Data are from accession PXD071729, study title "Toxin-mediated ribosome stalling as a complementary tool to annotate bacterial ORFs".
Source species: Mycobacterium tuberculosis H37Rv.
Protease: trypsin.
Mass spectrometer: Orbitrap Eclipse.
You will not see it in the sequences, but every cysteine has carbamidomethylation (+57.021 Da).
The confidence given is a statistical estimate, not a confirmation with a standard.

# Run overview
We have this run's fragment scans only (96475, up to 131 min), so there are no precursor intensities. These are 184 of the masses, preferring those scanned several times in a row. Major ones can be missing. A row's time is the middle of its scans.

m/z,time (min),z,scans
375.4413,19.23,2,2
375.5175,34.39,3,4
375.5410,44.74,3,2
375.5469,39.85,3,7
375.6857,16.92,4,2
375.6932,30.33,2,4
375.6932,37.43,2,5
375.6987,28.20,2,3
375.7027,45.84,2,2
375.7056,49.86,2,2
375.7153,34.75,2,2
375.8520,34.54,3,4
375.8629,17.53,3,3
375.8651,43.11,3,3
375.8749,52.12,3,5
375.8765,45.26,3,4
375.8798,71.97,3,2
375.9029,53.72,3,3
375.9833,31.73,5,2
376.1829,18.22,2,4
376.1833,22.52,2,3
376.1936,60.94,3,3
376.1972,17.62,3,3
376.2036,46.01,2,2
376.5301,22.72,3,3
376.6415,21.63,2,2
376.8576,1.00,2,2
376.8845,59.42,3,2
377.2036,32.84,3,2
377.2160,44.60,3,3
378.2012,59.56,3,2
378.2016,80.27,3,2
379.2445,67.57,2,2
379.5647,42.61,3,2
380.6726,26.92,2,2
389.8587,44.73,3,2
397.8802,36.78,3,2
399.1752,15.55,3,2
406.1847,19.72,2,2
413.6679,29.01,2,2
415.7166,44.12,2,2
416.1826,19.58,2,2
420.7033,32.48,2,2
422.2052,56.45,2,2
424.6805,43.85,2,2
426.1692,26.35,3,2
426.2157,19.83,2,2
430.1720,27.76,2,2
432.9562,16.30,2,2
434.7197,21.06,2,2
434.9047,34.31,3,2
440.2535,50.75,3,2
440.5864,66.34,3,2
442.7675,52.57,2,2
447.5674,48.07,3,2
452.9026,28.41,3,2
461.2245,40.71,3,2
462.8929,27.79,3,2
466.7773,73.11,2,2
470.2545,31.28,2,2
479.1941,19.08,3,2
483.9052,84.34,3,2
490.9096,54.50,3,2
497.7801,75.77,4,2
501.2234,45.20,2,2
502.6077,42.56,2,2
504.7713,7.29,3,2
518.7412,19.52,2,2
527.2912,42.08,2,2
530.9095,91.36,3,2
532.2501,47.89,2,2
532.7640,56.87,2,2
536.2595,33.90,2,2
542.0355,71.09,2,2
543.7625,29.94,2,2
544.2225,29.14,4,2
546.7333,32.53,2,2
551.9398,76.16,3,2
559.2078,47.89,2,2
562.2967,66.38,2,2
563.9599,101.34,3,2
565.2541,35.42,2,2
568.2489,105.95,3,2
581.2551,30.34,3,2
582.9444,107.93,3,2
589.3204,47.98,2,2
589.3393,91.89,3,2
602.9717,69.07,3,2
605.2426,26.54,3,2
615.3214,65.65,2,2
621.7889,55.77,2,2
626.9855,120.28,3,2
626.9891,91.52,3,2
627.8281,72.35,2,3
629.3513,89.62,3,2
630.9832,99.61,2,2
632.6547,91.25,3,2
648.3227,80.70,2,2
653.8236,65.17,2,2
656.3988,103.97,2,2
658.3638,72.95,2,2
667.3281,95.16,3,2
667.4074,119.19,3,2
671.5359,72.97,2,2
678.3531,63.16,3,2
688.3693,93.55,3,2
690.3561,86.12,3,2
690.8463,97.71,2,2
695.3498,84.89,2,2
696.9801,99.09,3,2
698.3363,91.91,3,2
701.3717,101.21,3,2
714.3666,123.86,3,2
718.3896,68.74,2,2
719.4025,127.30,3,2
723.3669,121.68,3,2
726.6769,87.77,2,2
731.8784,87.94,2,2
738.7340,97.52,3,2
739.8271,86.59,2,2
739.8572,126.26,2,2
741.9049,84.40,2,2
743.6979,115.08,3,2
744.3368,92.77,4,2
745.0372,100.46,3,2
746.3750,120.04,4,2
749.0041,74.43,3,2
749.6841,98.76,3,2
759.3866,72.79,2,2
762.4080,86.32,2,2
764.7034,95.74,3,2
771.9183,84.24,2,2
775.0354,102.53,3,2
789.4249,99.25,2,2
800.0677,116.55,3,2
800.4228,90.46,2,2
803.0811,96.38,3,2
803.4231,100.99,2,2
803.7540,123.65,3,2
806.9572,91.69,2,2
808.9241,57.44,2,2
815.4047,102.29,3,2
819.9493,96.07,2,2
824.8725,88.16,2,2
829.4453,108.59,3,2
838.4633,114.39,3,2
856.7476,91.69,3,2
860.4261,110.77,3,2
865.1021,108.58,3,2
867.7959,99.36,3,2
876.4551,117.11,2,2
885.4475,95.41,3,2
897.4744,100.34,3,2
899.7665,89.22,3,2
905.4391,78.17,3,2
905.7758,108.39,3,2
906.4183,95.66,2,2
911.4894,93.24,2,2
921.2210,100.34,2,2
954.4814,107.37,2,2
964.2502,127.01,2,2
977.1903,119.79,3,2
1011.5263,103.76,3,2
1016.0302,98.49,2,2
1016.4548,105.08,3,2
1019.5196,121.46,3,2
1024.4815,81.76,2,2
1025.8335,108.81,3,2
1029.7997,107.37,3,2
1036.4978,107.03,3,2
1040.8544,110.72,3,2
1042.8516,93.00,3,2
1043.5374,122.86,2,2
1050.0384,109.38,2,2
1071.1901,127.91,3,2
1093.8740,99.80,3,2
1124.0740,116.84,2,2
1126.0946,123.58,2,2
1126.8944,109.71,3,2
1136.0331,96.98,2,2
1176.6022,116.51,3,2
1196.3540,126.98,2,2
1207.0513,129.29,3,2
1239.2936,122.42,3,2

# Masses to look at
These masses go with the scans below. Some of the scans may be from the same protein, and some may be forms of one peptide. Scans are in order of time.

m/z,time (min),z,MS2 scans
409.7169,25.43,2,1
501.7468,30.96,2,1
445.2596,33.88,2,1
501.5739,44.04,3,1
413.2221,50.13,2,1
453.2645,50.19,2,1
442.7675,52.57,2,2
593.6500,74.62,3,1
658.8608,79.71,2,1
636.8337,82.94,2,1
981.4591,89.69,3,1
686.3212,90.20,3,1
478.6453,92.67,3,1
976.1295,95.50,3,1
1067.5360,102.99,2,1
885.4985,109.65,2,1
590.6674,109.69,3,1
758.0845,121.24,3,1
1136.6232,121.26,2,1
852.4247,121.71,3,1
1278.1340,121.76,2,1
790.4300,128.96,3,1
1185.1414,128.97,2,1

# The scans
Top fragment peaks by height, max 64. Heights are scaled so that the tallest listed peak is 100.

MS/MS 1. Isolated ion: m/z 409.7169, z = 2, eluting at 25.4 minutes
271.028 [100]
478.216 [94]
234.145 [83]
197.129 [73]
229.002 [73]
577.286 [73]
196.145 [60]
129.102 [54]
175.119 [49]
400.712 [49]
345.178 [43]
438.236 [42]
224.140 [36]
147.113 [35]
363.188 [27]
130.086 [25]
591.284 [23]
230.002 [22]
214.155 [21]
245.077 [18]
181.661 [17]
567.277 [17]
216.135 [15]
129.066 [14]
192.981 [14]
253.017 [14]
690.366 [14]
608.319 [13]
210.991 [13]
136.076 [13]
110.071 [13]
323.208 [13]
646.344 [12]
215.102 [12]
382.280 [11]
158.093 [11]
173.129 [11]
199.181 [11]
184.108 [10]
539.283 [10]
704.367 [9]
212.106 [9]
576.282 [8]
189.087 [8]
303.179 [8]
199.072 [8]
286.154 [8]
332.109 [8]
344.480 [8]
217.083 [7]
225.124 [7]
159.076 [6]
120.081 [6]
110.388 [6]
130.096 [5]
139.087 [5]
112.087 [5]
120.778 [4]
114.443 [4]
Rank 1: QLVDESK
Certainty: very strong, 99%
Fragment annotation: y1-H2O 129.10 | y1-NH3 130.09 | y1 147.11 | int. ES-CO 189.09 | int. ES-H2O 199.07 | a2 214.16 | int. VD 215.10 | y2-H2O 216.14 | int. ES 217.08 | b2-H2O 224.14 | b2-NH3 225.12 | y2 234.15 | int. DE 245.08 | b3-H2O 323.21 | int. DES 332.11 | y3-H2O 345.18 | y3 363.19 | parent-H2O^2 400.71 | b4-H2O 438.24 | y4 478.22 | b5-H2O 567.28 | y5 577.29 | y6 690.37

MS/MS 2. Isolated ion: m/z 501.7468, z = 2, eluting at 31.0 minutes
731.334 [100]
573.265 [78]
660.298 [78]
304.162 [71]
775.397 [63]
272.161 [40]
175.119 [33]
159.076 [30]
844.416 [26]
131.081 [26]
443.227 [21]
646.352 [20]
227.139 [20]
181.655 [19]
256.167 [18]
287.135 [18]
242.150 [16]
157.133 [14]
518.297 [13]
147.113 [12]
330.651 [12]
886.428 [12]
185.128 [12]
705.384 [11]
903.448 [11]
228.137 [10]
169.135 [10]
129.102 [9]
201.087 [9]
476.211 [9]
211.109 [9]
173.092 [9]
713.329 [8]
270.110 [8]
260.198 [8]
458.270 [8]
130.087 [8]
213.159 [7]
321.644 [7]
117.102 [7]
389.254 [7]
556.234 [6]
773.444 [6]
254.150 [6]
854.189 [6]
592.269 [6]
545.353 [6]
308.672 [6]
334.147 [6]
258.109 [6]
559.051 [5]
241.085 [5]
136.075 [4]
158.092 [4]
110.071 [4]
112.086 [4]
Rank 1: SALASPGDER
Certainty: very strong, 99%
Fragment annotation: immonium R-NH3 112.09 | a2 131.08 | int. AL-CO 157.13 | y1-NH3 158.09 | b2 159.08 | y1 175.12 | int. AL 185.13 | b3-H2O 254.15 | int. ALA 256.17 | int. PGD 270.11 | b3 272.16 | y5^2 287.14 | y2 304.16 | y6-H2O^2 321.64 | y6^2 330.65 | y4 476.21 | y5-NH3 556.23 | y5 573.27 | y6 660.30 | y7 731.33 | y8 844.42

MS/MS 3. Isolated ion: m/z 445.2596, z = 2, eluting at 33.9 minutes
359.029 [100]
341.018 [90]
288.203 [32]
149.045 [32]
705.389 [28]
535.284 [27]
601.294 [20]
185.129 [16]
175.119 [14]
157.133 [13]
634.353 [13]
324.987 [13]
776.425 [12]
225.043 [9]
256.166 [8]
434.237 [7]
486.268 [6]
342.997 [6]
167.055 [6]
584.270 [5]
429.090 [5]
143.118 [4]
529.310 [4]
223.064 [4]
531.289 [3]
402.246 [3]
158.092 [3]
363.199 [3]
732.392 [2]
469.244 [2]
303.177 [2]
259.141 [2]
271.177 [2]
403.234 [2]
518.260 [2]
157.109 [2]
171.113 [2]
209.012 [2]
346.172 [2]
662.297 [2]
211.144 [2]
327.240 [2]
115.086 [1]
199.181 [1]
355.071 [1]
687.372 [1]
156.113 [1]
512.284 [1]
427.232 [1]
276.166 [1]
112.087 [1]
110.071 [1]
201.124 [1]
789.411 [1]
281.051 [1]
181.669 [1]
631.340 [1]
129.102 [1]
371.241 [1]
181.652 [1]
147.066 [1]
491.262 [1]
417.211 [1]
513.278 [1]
Rank 1: LAAVTASTR
Certainty: very strong, 99%
Fragment annotation: immonium R-NH3 112.09 | y1-H2O 157.11 | a2 157.13 | y1-NH3 158.09 | y1 175.12 | b2 185.13 | b3 256.17 | y2-NH3 259.14 | y2 276.17 | y3-NH3 346.17 | y3 363.20 | y4-NH3 417.21 | y4 434.24 | y5-NH3 518.26 | y5 535.28 | y6 634.35 | y7-H2O 687.37 | y7 705.39 | y8 776.43

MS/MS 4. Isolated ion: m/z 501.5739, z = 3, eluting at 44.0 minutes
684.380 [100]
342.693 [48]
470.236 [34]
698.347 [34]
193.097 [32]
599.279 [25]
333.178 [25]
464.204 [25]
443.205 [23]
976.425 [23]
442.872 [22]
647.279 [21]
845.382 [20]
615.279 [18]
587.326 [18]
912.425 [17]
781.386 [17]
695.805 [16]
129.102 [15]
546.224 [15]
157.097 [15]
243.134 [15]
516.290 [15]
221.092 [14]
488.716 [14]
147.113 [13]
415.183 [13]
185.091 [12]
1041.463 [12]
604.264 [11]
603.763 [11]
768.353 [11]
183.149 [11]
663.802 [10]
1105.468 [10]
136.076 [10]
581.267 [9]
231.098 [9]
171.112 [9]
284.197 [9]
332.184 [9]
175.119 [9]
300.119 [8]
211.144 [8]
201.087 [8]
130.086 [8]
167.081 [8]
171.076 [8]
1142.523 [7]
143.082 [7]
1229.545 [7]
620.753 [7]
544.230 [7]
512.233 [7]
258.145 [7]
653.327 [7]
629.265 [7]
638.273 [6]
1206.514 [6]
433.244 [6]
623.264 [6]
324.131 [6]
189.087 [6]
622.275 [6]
Rank 1: M[+15.9949]HHSLIDGYTGQK
Certainty: strong, 90%
Fragment annotation: y1-H2O 129.10 | y1-NH3 130.09 | immonium Y 136.08 | y1 147.11 | y2-NH3 258.15 | y4 433.24 | b5-H2O 604.26 | b5 622.28 | y6 653.33 | y7 768.35
Looks chimeric with: LPSTEMM[+15.9949]VEHGEK (3+), giving b2 211.14 | y3 333.18 | y4 470.24 | y5 599.28 | y6 698.35 | y7 845.38 | y8 976.43 | y9 1105.47 | y10 1206.51

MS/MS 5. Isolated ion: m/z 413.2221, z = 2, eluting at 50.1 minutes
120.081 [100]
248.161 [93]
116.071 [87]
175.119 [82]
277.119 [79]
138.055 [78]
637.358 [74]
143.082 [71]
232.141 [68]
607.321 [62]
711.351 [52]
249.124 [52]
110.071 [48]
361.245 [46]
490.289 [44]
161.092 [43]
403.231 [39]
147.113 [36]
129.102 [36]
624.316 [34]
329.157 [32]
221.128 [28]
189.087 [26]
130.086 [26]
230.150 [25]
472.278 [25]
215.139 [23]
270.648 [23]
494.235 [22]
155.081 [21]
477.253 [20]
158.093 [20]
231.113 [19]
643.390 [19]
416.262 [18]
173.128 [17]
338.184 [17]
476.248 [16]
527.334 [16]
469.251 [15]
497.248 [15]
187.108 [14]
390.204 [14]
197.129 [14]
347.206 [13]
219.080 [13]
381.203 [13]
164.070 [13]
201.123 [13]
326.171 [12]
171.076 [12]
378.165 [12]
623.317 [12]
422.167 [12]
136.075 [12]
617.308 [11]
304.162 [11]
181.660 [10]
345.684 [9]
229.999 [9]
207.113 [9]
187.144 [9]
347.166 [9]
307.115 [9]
Rank 1: STFELTK
Certainty: very strong, 99%
Fragment annotation: immonium F 120.08 | y1-H2O 129.10 | y1-NH3 130.09 | y1 147.11 | a2 161.09 | b2-H2O 171.08 | b2 189.09 | y2-H2O 230.15 | y2 248.16 | y3 361.25 | int. TFE 378.17 | int. FEL 390.20 | y4-H2O 472.28 | y4 490.29 | y5 637.36

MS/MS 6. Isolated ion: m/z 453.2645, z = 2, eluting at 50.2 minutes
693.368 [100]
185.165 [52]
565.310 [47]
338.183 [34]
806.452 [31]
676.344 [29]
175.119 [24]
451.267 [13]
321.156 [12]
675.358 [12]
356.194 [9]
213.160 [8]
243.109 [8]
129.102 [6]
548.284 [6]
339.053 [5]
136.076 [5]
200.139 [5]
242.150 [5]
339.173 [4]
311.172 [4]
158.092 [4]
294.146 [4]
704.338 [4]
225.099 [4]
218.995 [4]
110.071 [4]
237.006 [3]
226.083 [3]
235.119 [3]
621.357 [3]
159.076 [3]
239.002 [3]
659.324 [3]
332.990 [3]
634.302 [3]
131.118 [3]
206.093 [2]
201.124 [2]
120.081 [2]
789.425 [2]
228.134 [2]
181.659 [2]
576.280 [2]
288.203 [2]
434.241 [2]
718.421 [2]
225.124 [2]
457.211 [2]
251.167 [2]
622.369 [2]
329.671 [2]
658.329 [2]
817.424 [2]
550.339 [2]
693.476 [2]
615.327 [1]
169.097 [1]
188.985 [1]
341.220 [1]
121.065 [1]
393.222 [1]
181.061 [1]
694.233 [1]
Rank 1: VLQNIYR
Certainty: very strong, 99%
Fragment annotation: immonium Y 136.08 | y1-NH3 158.09 | y1 175.12 | a2 185.17 | int. NI-CO 200.14 | b2 213.16 | int. NI 228.13 | int. LQ 242.15 | int. QN 243.11 | y2-NH3 321.16 | y2 338.18 | b3 341.22 | int. LQN 356.19 | y3-NH3 434.24 | y3 451.27 | y4-NH3 548.28 | b5-H2O 550.34 | y4 565.31 | y5-NH3 676.34 | y5 693.37 | y6-NH3 789.43 | y6 806.45

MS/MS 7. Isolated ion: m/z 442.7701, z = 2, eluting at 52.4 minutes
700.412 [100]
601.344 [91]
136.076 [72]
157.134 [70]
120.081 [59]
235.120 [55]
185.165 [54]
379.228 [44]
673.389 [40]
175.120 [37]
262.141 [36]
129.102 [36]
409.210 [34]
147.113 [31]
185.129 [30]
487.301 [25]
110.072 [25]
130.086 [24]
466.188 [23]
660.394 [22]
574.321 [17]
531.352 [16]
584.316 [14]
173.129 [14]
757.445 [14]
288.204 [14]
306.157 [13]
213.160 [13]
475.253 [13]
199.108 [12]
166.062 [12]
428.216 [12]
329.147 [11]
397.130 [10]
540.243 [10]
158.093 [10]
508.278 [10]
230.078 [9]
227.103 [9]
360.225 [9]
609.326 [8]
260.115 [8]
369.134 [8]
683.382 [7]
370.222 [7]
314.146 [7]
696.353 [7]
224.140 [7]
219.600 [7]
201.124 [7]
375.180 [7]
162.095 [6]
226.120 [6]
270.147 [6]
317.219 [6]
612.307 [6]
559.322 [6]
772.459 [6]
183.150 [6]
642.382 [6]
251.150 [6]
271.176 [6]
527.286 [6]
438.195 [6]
Rank 1: ALVNAQLR
Certainty: very strong, 99%
Fragment annotation: a2 157.13 | y1-NH3 158.09 | y1 175.12 | b2 185.13 | y2-NH3 271.18 | y2 288.20 | int. NAQ 314.15 | y4 487.30 | y5-NH3 584.32 | y5 601.34 | y6-NH3 683.38 | y6 700.41
Looks chimeric with: LVVVDNVK (2+), giving y1 147.11 | b2 213.16 | y3 360.23 | y4 475.25 | y5 574.32 | y6 673.39 | y7 772.46

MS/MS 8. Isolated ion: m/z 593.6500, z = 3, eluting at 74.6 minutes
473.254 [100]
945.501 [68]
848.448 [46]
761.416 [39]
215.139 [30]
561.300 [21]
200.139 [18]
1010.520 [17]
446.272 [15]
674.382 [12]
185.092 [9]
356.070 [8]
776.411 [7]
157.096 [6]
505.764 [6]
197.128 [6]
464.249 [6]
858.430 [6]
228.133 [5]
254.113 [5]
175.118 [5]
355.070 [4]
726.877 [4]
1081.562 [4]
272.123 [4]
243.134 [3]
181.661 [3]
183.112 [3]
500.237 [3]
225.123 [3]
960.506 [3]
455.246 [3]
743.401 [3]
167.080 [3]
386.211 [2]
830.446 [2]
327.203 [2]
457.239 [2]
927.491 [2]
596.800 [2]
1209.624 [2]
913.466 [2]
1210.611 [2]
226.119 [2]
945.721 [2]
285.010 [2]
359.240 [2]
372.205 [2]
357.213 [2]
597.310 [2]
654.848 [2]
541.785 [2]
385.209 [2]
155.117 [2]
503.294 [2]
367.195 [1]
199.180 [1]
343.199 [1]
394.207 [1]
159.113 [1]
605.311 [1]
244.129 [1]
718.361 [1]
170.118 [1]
Rank 1: NLVGSVQAPHCILNTR
Certainty: very strong, 99%
Fragment annotation: y1 175.12 | a2 200.14 | int. VGS-H2O 226.12 | b2 228.13 | int. VGS 244.13 | b3 327.20 | int. VGSV 343.20 | int. LVGS 357.21 | b4-NH3 367.20 | y3-H2O 372.21 | y7^2 457.24 | y4 503.29 | y8^2 505.76 | y10-NH3^2 596.80 | y10^2 605.31 | y11^2 654.85 | y13-NH3^2 718.36 | y13^2 726.88 | y6 776.41 | y7 913.47 | y8 1010.52 | y9 1081.56 | y10 1209.62
Looks chimeric with: ELPSSLDSALR (2+), giving b2 243.13 | y3 359.24 | y4 446.27 | y5 561.30 | y6 674.38 | y7 761.42 | y8 848.45 | y9 945.50

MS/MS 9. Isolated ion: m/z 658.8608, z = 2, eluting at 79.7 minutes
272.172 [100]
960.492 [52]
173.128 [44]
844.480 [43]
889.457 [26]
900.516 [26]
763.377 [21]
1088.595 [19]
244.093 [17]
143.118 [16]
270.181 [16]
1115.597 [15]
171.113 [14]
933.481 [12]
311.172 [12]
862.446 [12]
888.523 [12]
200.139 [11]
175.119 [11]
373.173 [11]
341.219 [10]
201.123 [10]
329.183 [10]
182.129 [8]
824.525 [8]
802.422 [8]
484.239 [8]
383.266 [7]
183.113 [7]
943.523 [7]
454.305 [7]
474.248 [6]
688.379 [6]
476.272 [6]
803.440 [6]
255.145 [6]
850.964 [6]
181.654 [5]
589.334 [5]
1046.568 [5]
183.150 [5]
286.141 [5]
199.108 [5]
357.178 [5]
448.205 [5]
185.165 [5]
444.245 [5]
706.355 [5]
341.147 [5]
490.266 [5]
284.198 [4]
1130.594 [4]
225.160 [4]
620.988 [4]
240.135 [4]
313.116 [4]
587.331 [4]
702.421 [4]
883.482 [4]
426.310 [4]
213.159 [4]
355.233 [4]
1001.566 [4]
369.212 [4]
Rank 1: none found
A peptide near this m/z would explain some peaks: AVVIAVGGVYDPR (2+), giving b2 171.11 | y1 175.12 | b3 270.18 | y2 272.17 | b4 383.27 | b5 454.31 | y6 706.36 | y7 763.38 | y8 862.45 | y9 933.48 | y10 1046.57

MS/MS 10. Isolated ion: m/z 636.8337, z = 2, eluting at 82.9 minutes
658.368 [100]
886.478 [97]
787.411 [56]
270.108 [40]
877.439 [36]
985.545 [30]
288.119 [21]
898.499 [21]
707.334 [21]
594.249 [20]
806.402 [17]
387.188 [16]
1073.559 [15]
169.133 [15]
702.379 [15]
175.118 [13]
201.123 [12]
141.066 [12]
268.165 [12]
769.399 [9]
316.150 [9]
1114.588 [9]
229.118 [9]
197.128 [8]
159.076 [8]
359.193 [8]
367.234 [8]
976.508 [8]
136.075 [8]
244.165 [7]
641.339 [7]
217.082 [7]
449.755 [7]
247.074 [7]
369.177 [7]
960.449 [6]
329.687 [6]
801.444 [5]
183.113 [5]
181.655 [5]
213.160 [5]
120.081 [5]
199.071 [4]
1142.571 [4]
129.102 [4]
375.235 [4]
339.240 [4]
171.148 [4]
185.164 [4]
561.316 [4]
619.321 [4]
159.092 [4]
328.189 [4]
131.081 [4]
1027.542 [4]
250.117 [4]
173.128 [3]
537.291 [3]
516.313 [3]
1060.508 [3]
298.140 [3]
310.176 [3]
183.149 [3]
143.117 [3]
Rank 1: ASEVVEPWSLR
Certainty: very strong, 99%
Fragment annotation: a2 131.08 | b2-H2O 141.07 | b2 159.08 | immonium W 159.09 | y1 175.12 | int. SE-H2O 199.07 | int. SE 217.08 | int. EV 229.12 | b3-H2O 270.11 | b3 288.12 | int. SEV-H2O 298.14 | int. EVV-H2O 310.18 | int. SEV 316.15 | int. EVV 328.19 | y5^2 329.69 | a4 359.19 | b4-H2O 369.18 | y3 375.24 | b4 387.19 | y4 561.32 | y5-NH3 641.34 | y5 658.37 | y6-H2O 769.40 | y6 787.41 | y7 886.48 | y8 985.55 | y9 1114.59
Looks chimeric with: VTPVAVIGMACR (2+), giving b2 201.12 | y5 594.25 | y6 707.33 | y7 806.40 | y8 877.44 | y9 976.51 | y10 1073.56

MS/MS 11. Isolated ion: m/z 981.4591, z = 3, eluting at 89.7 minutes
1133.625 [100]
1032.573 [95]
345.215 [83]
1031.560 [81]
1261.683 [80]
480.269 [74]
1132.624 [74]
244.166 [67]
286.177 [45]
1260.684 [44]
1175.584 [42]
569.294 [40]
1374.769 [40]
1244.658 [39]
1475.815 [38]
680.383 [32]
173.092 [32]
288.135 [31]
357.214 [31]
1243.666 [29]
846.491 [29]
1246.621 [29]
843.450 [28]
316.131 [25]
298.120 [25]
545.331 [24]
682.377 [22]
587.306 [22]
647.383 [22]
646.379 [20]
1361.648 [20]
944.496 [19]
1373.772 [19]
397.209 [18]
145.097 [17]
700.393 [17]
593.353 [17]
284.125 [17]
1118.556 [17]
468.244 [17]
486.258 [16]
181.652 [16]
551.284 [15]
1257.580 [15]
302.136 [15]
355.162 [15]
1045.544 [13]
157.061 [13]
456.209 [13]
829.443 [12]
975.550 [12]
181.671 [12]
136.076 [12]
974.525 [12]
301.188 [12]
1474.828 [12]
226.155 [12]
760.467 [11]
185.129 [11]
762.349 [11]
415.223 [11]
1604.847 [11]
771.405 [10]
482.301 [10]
Rank 1: EWLGGM[+15.9949]TTGQIVEYDAGSSTYSLPAHR
Certainty: strong, 90%
Fragment annotation: immonium Y 136.08 | a2 288.14 | b2-H2O 298.12 | b2 316.13 | y4 480.27 | y5 593.35 | y6 680.38 | y7 843.45 | y8 944.50 | y10 1118.56 | y11 1175.58 | y12 1246.62 | y24^2 1257.58 | y13 1361.65
Looks chimeric with: TAIAETLQTGQSLTSITPK (2+), giving b2 173.09 | y2 244.17 | b3 286.18 | y3 345.22 | b4 357.21 | b5 486.26 | y5 545.33 | b6 587.31 | y6 646.38 | b7 700.39 | y8 846.49 | y11 1132.62 | y12 1260.68 | y13 1373.77

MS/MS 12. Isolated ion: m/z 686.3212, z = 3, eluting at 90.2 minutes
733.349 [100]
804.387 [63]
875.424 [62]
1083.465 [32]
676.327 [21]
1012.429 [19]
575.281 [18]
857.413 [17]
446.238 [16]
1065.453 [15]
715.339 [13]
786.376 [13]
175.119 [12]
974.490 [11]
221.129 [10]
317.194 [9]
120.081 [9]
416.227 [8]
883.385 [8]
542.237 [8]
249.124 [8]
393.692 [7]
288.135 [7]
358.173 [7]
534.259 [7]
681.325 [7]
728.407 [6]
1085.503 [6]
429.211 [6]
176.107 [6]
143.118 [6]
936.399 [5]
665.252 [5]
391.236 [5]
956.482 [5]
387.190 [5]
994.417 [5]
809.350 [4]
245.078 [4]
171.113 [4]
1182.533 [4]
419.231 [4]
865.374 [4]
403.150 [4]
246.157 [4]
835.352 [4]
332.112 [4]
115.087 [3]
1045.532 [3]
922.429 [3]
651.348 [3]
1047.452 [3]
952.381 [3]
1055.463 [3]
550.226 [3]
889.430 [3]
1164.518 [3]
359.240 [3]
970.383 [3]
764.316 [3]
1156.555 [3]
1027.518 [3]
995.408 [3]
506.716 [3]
Rank 1: FTGIDFSDEAVAAGTEEAAR
Certainty: very strong, 99%
Fragment annotation: immonium F 120.08 | int. GI-CO 143.12 | int. GI 171.11 | y1 175.12 | a2 221.13 | int. DE 245.08 | y2 246.16 | b2 249.12 | b3-H2O 288.14 | y3 317.19 | int. SDE 332.11 | y7-H2O^2 358.17 | int. TGID 387.19 | a4 391.24 | y8-H2O^2 393.69 | int. SDEA 403.15 | b4 419.23 | y4-NH3 429.21 | y4 446.24 | b5 534.26 | y5 575.28 | y6 676.33 | b6 681.33 | y7-H2O 715.34 | y7 733.35 | y8-H2O 786.38 | y8 804.39 | y9-H2O 857.41 | b8-H2O 865.37 | y9 875.42 | b8 883.39 | y10-H2O 956.48 | y10 974.49 | b9-H2O 994.42 | b9 1012.43 | y11-H2O 1027.52 | y11 1045.53 | b10-H2O 1065.45 | b10 1083.47 | y12-H2O 1156.56 | b11-H2O 1164.52 | b11 1182.53

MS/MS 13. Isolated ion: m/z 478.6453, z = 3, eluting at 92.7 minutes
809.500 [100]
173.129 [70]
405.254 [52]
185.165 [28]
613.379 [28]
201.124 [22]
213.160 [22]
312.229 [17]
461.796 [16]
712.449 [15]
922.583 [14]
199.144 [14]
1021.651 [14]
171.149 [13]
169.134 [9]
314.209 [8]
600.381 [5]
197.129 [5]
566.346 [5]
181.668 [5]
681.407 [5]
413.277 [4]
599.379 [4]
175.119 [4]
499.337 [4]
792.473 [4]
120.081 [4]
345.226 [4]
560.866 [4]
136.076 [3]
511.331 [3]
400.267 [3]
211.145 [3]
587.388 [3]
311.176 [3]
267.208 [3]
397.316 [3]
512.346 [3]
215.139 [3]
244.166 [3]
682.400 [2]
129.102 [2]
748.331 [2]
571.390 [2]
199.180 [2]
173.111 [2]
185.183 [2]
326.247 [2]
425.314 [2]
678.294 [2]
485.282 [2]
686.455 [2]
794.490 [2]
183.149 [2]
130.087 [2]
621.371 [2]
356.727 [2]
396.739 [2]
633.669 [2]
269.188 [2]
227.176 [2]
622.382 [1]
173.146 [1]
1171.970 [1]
Rank 1: SLIVVLPVNVRPK
Certainty: very strong, 99%
Fragment annotation: y1-H2O 129.10 | y1-NH3 130.09 | int. PV-CO 169.13 | int. VV-CO 171.15 | a2 173.13 | int. LP-CO 183.15 | int. IV-CO 185.17 | int. PV 197.13 | int. VV 199.14 | int. LI-CO 199.18 | b2 201.12 | int. LP 211.15 | int. IV 213.16 | int. LI 227.18 | y2 244.17 | int. IVV 312.23 | b3 314.21 | int. LIV 326.25 | y6^2 356.73 | y7-NH3^2 396.74 | y3 400.27 | y7^2 405.25 | b4 413.28 | int. LIVV 425.31 | y8^2 461.80 | y4 499.34 | y9^2 511.33 | b5 512.35 | y10^2 560.87 | int. PVNVR 566.35 | y5 613.38 | y6 712.45 | y7-NH3 792.47 | y7 809.50 | y8 922.58 | y9 1021.65

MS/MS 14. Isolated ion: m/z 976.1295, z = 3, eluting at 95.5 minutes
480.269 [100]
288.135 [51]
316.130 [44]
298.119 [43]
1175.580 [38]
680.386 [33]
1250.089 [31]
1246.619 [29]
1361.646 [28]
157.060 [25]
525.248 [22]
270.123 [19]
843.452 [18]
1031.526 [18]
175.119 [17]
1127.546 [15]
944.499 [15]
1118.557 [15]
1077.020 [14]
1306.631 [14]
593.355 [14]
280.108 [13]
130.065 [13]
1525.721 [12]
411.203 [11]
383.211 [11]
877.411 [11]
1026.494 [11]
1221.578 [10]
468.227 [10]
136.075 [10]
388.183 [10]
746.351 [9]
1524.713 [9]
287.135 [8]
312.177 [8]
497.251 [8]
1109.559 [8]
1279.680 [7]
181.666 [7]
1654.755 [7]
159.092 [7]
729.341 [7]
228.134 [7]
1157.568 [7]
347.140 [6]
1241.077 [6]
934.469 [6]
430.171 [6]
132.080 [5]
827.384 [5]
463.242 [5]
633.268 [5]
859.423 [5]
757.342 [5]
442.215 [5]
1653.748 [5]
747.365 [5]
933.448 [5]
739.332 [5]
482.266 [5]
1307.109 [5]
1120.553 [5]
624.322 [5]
Against scan 11, the neutral mass is about 15.99 Da lighter. The peaks in common include that scan's y5, y6, y7, y8, y10, y11, y12 and y13.
Rank 1: EWLGGMTTGQIVEYDAGSSTYSLPAHR
Certainty: very strong, 99%
Fragment annotation: immonium Y 136.08 | immonium W 159.09 | y1 175.12 | int. LGG 228.13 | int. TGQ 287.14 | a2 288.14 | b2-H2O 298.12 | y2 312.18 | b2 316.13 | int. GGMT 347.14 | y3 383.21 | int. TTGQ 388.18 | b3-H2O 411.20 | y4-NH3 463.24 | b4-H2O 468.23 | y4 480.27 | b5-H2O 525.25 | y5 593.36 | y6 680.39 | b7-H2O 757.34 | y15^2 827.38 | y7 843.45 | y17^2 933.45 | y8 944.50 | y9 1031.53 | y10 1118.56 | y11-H2O 1157.57 | y11 1175.58 | y24-NH3^2 1241.08 | y12 1246.62 | y13 1361.65 | y14 1524.71 | y14 iso1 1525.72 | y15 1653.75 | y15 iso1 1654.76

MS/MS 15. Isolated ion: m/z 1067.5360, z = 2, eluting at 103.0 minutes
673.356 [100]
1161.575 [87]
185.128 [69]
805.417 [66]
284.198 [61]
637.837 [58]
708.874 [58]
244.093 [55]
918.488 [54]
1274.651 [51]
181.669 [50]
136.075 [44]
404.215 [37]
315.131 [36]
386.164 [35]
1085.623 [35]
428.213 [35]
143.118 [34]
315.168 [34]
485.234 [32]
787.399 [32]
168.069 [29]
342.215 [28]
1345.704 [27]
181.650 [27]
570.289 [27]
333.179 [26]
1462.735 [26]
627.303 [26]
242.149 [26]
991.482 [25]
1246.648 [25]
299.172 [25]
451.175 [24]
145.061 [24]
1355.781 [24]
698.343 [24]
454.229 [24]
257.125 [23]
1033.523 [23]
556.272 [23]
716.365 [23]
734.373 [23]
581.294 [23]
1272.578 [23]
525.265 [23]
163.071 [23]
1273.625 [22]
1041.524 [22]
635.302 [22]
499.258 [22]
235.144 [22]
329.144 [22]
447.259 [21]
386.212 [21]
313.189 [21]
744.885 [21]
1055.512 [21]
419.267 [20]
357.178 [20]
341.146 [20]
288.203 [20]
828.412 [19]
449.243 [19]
Rank 1: LAVYTGEALDQLAAADGAAGLGS
Certainty: very strong, 99%
Fragment annotation: immonium Y 136.08 | y2-H2O 145.06 | y2 163.07 | b2 185.13 | int. AGL 242.15 | int. ADG 244.09 | int. GAAG 257.13 | b3 284.20 | int. AGLG 299.17 | int. QLA 313.19 | int. AADG 315.13 | y4-H2O 315.17 | int. AAAD 329.14 | y4 333.18 | int. LDQ 357.18 | y5 404.22 | a4 419.27 | int. ALDQ 428.21 | b4 447.26 | b7-H2O 716.37 | b7 734.37 | b8-H2O 787.40 | b8 805.42 | b9 918.49 | b10 1033.52 | b11 1161.58 | b12 1274.65 | b13 1345.70

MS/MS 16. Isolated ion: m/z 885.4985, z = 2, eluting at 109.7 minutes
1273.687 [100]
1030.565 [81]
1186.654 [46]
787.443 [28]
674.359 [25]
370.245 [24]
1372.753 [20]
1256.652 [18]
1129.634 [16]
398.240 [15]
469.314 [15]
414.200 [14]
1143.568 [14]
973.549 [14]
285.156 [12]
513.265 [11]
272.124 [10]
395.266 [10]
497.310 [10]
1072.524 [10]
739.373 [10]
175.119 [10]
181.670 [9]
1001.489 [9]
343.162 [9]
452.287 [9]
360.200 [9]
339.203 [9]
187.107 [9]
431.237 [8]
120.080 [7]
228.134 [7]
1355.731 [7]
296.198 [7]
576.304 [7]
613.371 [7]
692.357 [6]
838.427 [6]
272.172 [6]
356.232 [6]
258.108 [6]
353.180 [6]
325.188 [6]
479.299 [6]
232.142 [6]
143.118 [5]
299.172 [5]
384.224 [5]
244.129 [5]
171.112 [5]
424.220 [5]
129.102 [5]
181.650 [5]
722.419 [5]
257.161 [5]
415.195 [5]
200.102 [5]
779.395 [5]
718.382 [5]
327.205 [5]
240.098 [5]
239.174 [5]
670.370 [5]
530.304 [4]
Rank 1: GLGGLVSGVGSVLGSVAGAGR
Certainty: very strong, 99%
Fragment annotation: a2 143.12 | b2 171.11 | y1 175.12 | int. VS 187.11 | int. AGA 200.10 | b3 228.13 | y2 232.14 | int. VSG 244.13 | a4 257.16 | b4 285.16 | int. VAGA 299.17 | int. GGLV 327.21 | y4 360.20 | a5 370.25 | b5 398.24 | y5 431.24 | a6 469.31 | b6-H2O 479.30 | b6 497.31 | y6 530.30 | y8 674.36 | b9-H2O 722.42 | y9 787.44 | y11 973.55 | y12 1030.57 | y13 1129.63 | y14 1186.65 | y15-NH3 1256.65 | y15 1273.69 | y16-NH3 1355.73 | y16 1372.75
Looks chimeric with: DVGAAVLAAYVYSLDNK (2+), giving b3 272.12 | b4 343.16 | b5 414.20 | b6 513.27 | y5 576.30 | y7 838.43 | y8 1001.49 | y10 1143.57

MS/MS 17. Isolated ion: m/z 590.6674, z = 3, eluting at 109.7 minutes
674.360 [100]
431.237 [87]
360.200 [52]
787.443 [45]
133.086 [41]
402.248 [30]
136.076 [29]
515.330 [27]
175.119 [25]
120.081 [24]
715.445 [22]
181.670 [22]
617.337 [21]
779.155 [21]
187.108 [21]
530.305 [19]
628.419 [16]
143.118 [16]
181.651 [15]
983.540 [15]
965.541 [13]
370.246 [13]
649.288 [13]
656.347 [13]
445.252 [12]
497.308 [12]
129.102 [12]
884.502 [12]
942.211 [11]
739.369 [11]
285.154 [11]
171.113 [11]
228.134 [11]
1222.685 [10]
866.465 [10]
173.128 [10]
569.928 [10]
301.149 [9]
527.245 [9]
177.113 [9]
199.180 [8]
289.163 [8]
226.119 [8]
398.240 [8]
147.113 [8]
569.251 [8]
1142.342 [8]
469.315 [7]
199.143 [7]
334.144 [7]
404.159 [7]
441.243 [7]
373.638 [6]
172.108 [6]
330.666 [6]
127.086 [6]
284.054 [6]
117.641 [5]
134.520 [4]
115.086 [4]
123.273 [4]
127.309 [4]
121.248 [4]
Same neutral mass as scan 16, at another charge and at about the same time. Shared peaks include that scan's b5, b6, y1, y4, y5, y6, y8 and y9.
Rank 1: GLGGLVSGVGSVLGSVAGAGR
Certainty: very strong, 99%
Fragment annotation: a2 143.12 | b2 171.11 | y1 175.12 | int. VS 187.11 | b3 228.13 | b4 285.15 | int. SGVG 301.15 | y4 360.20 | a5 370.25 | b5 398.24 | y5 431.24 | a6 469.32 | b6 497.31 | y6 530.31 | y7 617.34 | y8-H2O 656.35 | y8 674.36 | y9 787.44 | b11-H2O 866.47 | b12-H2O 965.54 | b15-H2O 1222.69

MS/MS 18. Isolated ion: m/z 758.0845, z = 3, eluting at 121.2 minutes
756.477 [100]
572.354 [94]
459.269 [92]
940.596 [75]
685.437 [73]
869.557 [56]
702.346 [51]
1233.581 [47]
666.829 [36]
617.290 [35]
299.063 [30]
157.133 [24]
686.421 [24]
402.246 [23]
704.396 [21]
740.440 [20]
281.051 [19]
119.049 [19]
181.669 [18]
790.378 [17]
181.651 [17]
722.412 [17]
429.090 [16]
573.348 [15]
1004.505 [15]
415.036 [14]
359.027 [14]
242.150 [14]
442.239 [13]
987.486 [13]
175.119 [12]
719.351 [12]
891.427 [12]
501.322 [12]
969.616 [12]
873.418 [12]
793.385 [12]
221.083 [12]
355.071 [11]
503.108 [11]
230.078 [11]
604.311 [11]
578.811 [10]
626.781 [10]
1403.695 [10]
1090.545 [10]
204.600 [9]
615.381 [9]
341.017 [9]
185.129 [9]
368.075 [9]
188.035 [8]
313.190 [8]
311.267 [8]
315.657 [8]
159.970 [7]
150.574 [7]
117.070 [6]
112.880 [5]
Rank 1: AIGAQYDATINDVALAIIGGGLR
Certainty: very strong, 99%
Fragment annotation: a2 157.13 | y1 175.12 | b2 185.13 | int. ND 230.08 | b3 242.15 | b4 313.19 | y4 402.25 | y5-NH3 442.24 | y5 459.27 | y6 572.35 | b6 604.31 | y7 685.44 | y8 756.48 | b8 790.38 | y9 869.56 | b9-H2O 873.42 | b9 891.43 | y10 940.60 | b10-NH3 987.49 | b10 1004.51 | b12 1233.58 | b14 1403.70

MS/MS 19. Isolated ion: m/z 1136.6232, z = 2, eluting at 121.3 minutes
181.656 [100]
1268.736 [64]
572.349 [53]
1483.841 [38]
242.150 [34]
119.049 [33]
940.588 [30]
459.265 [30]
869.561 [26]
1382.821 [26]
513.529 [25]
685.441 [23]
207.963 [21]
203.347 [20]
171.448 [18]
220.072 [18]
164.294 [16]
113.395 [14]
The same neutral mass as scan 18, at another charge and at about the same time. Shared peaks include scan 18's b3, y5, y6, y7, y9 and y10.
Rank 1: AIGAQYDATINDVALAIIGGGLR
Certainty: strong, 90%
Fragment annotation: b3 242.15 | y5 459.27 | y6 572.35 | y7 685.44 | y9 869.56 | y10 940.59 | y13 1268.74

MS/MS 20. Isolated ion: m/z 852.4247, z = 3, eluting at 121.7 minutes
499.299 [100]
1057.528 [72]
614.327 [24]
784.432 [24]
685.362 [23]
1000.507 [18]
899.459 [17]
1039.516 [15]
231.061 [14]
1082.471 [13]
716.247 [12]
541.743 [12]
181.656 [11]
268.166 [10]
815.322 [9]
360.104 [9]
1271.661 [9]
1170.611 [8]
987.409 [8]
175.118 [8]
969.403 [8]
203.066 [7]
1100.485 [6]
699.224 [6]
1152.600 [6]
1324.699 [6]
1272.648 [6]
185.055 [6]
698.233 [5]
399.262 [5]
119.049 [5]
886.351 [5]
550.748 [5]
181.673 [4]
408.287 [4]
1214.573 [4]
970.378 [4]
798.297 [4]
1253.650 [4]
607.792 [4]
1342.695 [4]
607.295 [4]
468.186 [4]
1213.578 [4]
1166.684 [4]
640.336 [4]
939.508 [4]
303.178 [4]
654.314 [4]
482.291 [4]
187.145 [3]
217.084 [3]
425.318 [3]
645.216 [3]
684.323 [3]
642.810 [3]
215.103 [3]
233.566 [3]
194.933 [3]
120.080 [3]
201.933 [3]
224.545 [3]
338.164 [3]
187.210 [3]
Rank 1: DDEGGGNAVATILATLGTDVADPVQR
Certainty: very strong, 99%
Fragment annotation: y1 175.12 | a2 203.07 | int. DV 215.10 | int. TD 217.08 | b2 231.06 | y2 303.18 | b3 360.10 | int. ATIL 399.26 | y4 499.30 | y5 614.33 | b7 645.22 | y6 685.36 | b8-H2O 698.23 | b8-NH3 699.22 | b8 716.25 | y7 784.43 | b9-NH3 798.30 | b9 815.32 | b10 886.35 | y8 899.46 | b11-NH3 970.38 | b11 987.41 | y9 1000.51 | y10-H2O 1039.52 | y10 1057.53 | b12-H2O 1082.47 | b12 1100.49 | y11-H2O 1152.60 | y11 1170.61 | b13 1213.58 | b13 iso1 1214.57 | y12-H2O 1253.65 | y12 1271.66 | y13 1342.70

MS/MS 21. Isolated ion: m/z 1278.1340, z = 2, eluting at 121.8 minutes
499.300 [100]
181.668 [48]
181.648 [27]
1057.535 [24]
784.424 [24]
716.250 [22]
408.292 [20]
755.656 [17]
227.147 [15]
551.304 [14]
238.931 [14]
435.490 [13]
The same neutral mass as scan 20, in a different charge state and at about the same time. The peaks in common include that scan's b8, y4, y7 and y10.
Rank 1: DDEGGGNAVATILATLGTDVADPVQR
Certainty: weak, 60%
Fragment annotation: y4 499.30 | b8 716.25 | y7 784.42 | y10 1057.54

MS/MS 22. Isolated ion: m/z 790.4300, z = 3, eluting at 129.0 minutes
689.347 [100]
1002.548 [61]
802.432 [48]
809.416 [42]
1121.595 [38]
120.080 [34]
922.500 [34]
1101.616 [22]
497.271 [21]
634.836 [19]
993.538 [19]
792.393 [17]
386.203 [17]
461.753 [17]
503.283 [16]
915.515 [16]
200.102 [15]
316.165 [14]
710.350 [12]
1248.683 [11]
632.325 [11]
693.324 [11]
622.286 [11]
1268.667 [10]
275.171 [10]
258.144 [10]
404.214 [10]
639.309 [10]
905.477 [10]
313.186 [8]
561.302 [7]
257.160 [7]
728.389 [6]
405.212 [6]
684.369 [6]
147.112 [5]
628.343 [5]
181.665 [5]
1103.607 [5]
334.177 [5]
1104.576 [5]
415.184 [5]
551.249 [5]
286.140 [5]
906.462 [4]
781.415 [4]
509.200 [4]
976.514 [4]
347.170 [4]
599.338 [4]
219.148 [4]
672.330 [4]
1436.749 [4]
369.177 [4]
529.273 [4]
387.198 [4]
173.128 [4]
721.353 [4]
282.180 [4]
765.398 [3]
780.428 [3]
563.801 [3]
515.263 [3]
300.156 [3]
Rank 1: AAGPDNLAVIAQFVSLLGEVEQK
Certainty: very strong, 99%
Fragment annotation: immonium F 120.08 | y1 147.11 | b3 200.10 | y2-H2O 257.16 | y2-NH3 258.14 | y2 275.17 | int. GEV 286.14 | int. LGE 300.16 | int. IAQ 313.19 | int. FVS-H2O 316.17 | int. FVS 334.18 | int. AQF 347.17 | y3-H2O 386.20 | y3 404.21 | int. GEVE 415.18 | y4 503.28 | b6-NH3 509.20 | b7-NH3 622.29 | y5 632.33 | b7 639.31 | y6 689.35 | b8-NH3 693.32 | b8 710.35 | b9-NH3 792.39 | y7 802.43 | b9 809.42 | b10-NH3 905.48 | y8 915.52 | b10 922.50 | b11-NH3 976.51 | b11 993.54 | y9 1002.55 | y10 1101.62 | b12-NH3 1104.58 | b12 1121.60 | y11 1248.68 | b13 1268.67 | b15-H2O 1436.75

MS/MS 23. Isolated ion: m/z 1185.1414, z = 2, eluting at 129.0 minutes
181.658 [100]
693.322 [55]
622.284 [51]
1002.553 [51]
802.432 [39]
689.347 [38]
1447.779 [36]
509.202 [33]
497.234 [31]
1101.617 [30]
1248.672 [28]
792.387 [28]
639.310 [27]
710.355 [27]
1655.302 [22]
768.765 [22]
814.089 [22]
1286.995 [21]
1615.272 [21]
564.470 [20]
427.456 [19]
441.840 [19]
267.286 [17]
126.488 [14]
Same neutral mass as scan 22, in a different charge state and at about the same time. Shared peaks include that scan's b7, y6, y7, y9 and y10.
Rank 1: AAGPDNLAVIAQFVSLLGEVEQK
Certainty: strong, 90%
Fragment annotation: b6-NH3 509.20 | b7-NH3 622.28 | b7 639.31 | y6 689.35 | b8-NH3 693.32 | b9-NH3 792.39 | y7 802.43 | y9 1002.55 | y10 1101.62 | y13 1447.78

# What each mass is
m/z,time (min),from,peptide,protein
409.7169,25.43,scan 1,QLVDESK,Rv3480c (or a close relative)
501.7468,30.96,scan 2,SALASPGDER,Rv3480c (or a close relative)
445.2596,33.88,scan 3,LAAVTASTR,Rv3480c (or a close relative)
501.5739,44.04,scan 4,M[+15.9949]HHSLIDGYTGQK,Rv3480c (or a close relative)
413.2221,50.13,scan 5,STFELTK,Rv3480c (or a close relative)
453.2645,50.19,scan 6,VLQNIYR,Rv2258c
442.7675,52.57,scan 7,ALVNAQLR,Rv3480c (or a close relative)
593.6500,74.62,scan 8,NLVGSVQAPHCILNTR,Rv3480c (or a close relative)
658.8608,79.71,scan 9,not assigned,-
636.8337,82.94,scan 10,ASEVVEPWSLR,Rv3480c (or a close relative)
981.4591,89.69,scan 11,EWLGGM[+15.9949]TTGQIVEYDAGSSTYSLPAHR,Rv2258c
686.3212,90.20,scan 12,FTGIDFSDEAVAAGTEEAAR,Rv2258c
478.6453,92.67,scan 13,SLIVVLPVNVRPK,Rv3480c (or a close relative)
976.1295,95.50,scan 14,EWLGGMTTGQIVEYDAGSSTYSLPAHR,Rv2258c
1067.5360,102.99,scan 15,LAVYTGEALDQLAAADGAAGLGS,Rv3480c (or a close relative)
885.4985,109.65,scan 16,GLGGLVSGVGSVLGSVAGAGR,Rv3480c (or a close relative)
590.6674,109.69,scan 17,GLGGLVSGVGSVLGSVAGAGR,Rv3480c (or a close relative)
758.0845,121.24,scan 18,AIGAQYDATINDVALAIIGGGLR,Rv3480c (or a close relative)
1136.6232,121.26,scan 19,AIGAQYDATINDVALAIIGGGLR,Rv3480c (or a close relative)
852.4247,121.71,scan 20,DDEGGGNAVATILATLGTDVADPVQR,Rv3480c (or a close relative)
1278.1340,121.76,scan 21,DDEGGGNAVATILATLGTDVADPVQR (uncertain),"Rv3480c (or a close relative), if the peptide is right"
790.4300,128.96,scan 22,AAGPDNLAVIAQFVSLLGEVEQK,Rv2258c
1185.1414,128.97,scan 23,AAGPDNLAVIAQFVSLLGEVEQK,Rv2258c

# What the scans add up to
- Scans 1, 2, 3, 4, 5, 7, 8, 10, 13, 15, 16, 17, 18, 19 and 20: 13 peptides of Putative diacyglycerol O-acyltransferase Rv3480c (Rv3480c, P9WKA7). These scans cover residues 46-63, 92-101, 141-153, 209-244, 251-266, 285-307, 320-367 and 475-497 of its 497 residues. Each could also come from a close relative. Scan 21 may belong here too.
- Scans 6, 11, 12, 14, 22 and 23: 4 peptides of S-adenosylmethionine-dependent methyltransferase Rv2258c (Rv2258c, O53532). These scans cover residues 64-90, 97-119, 198-217 and 257-263 of its 353 residues.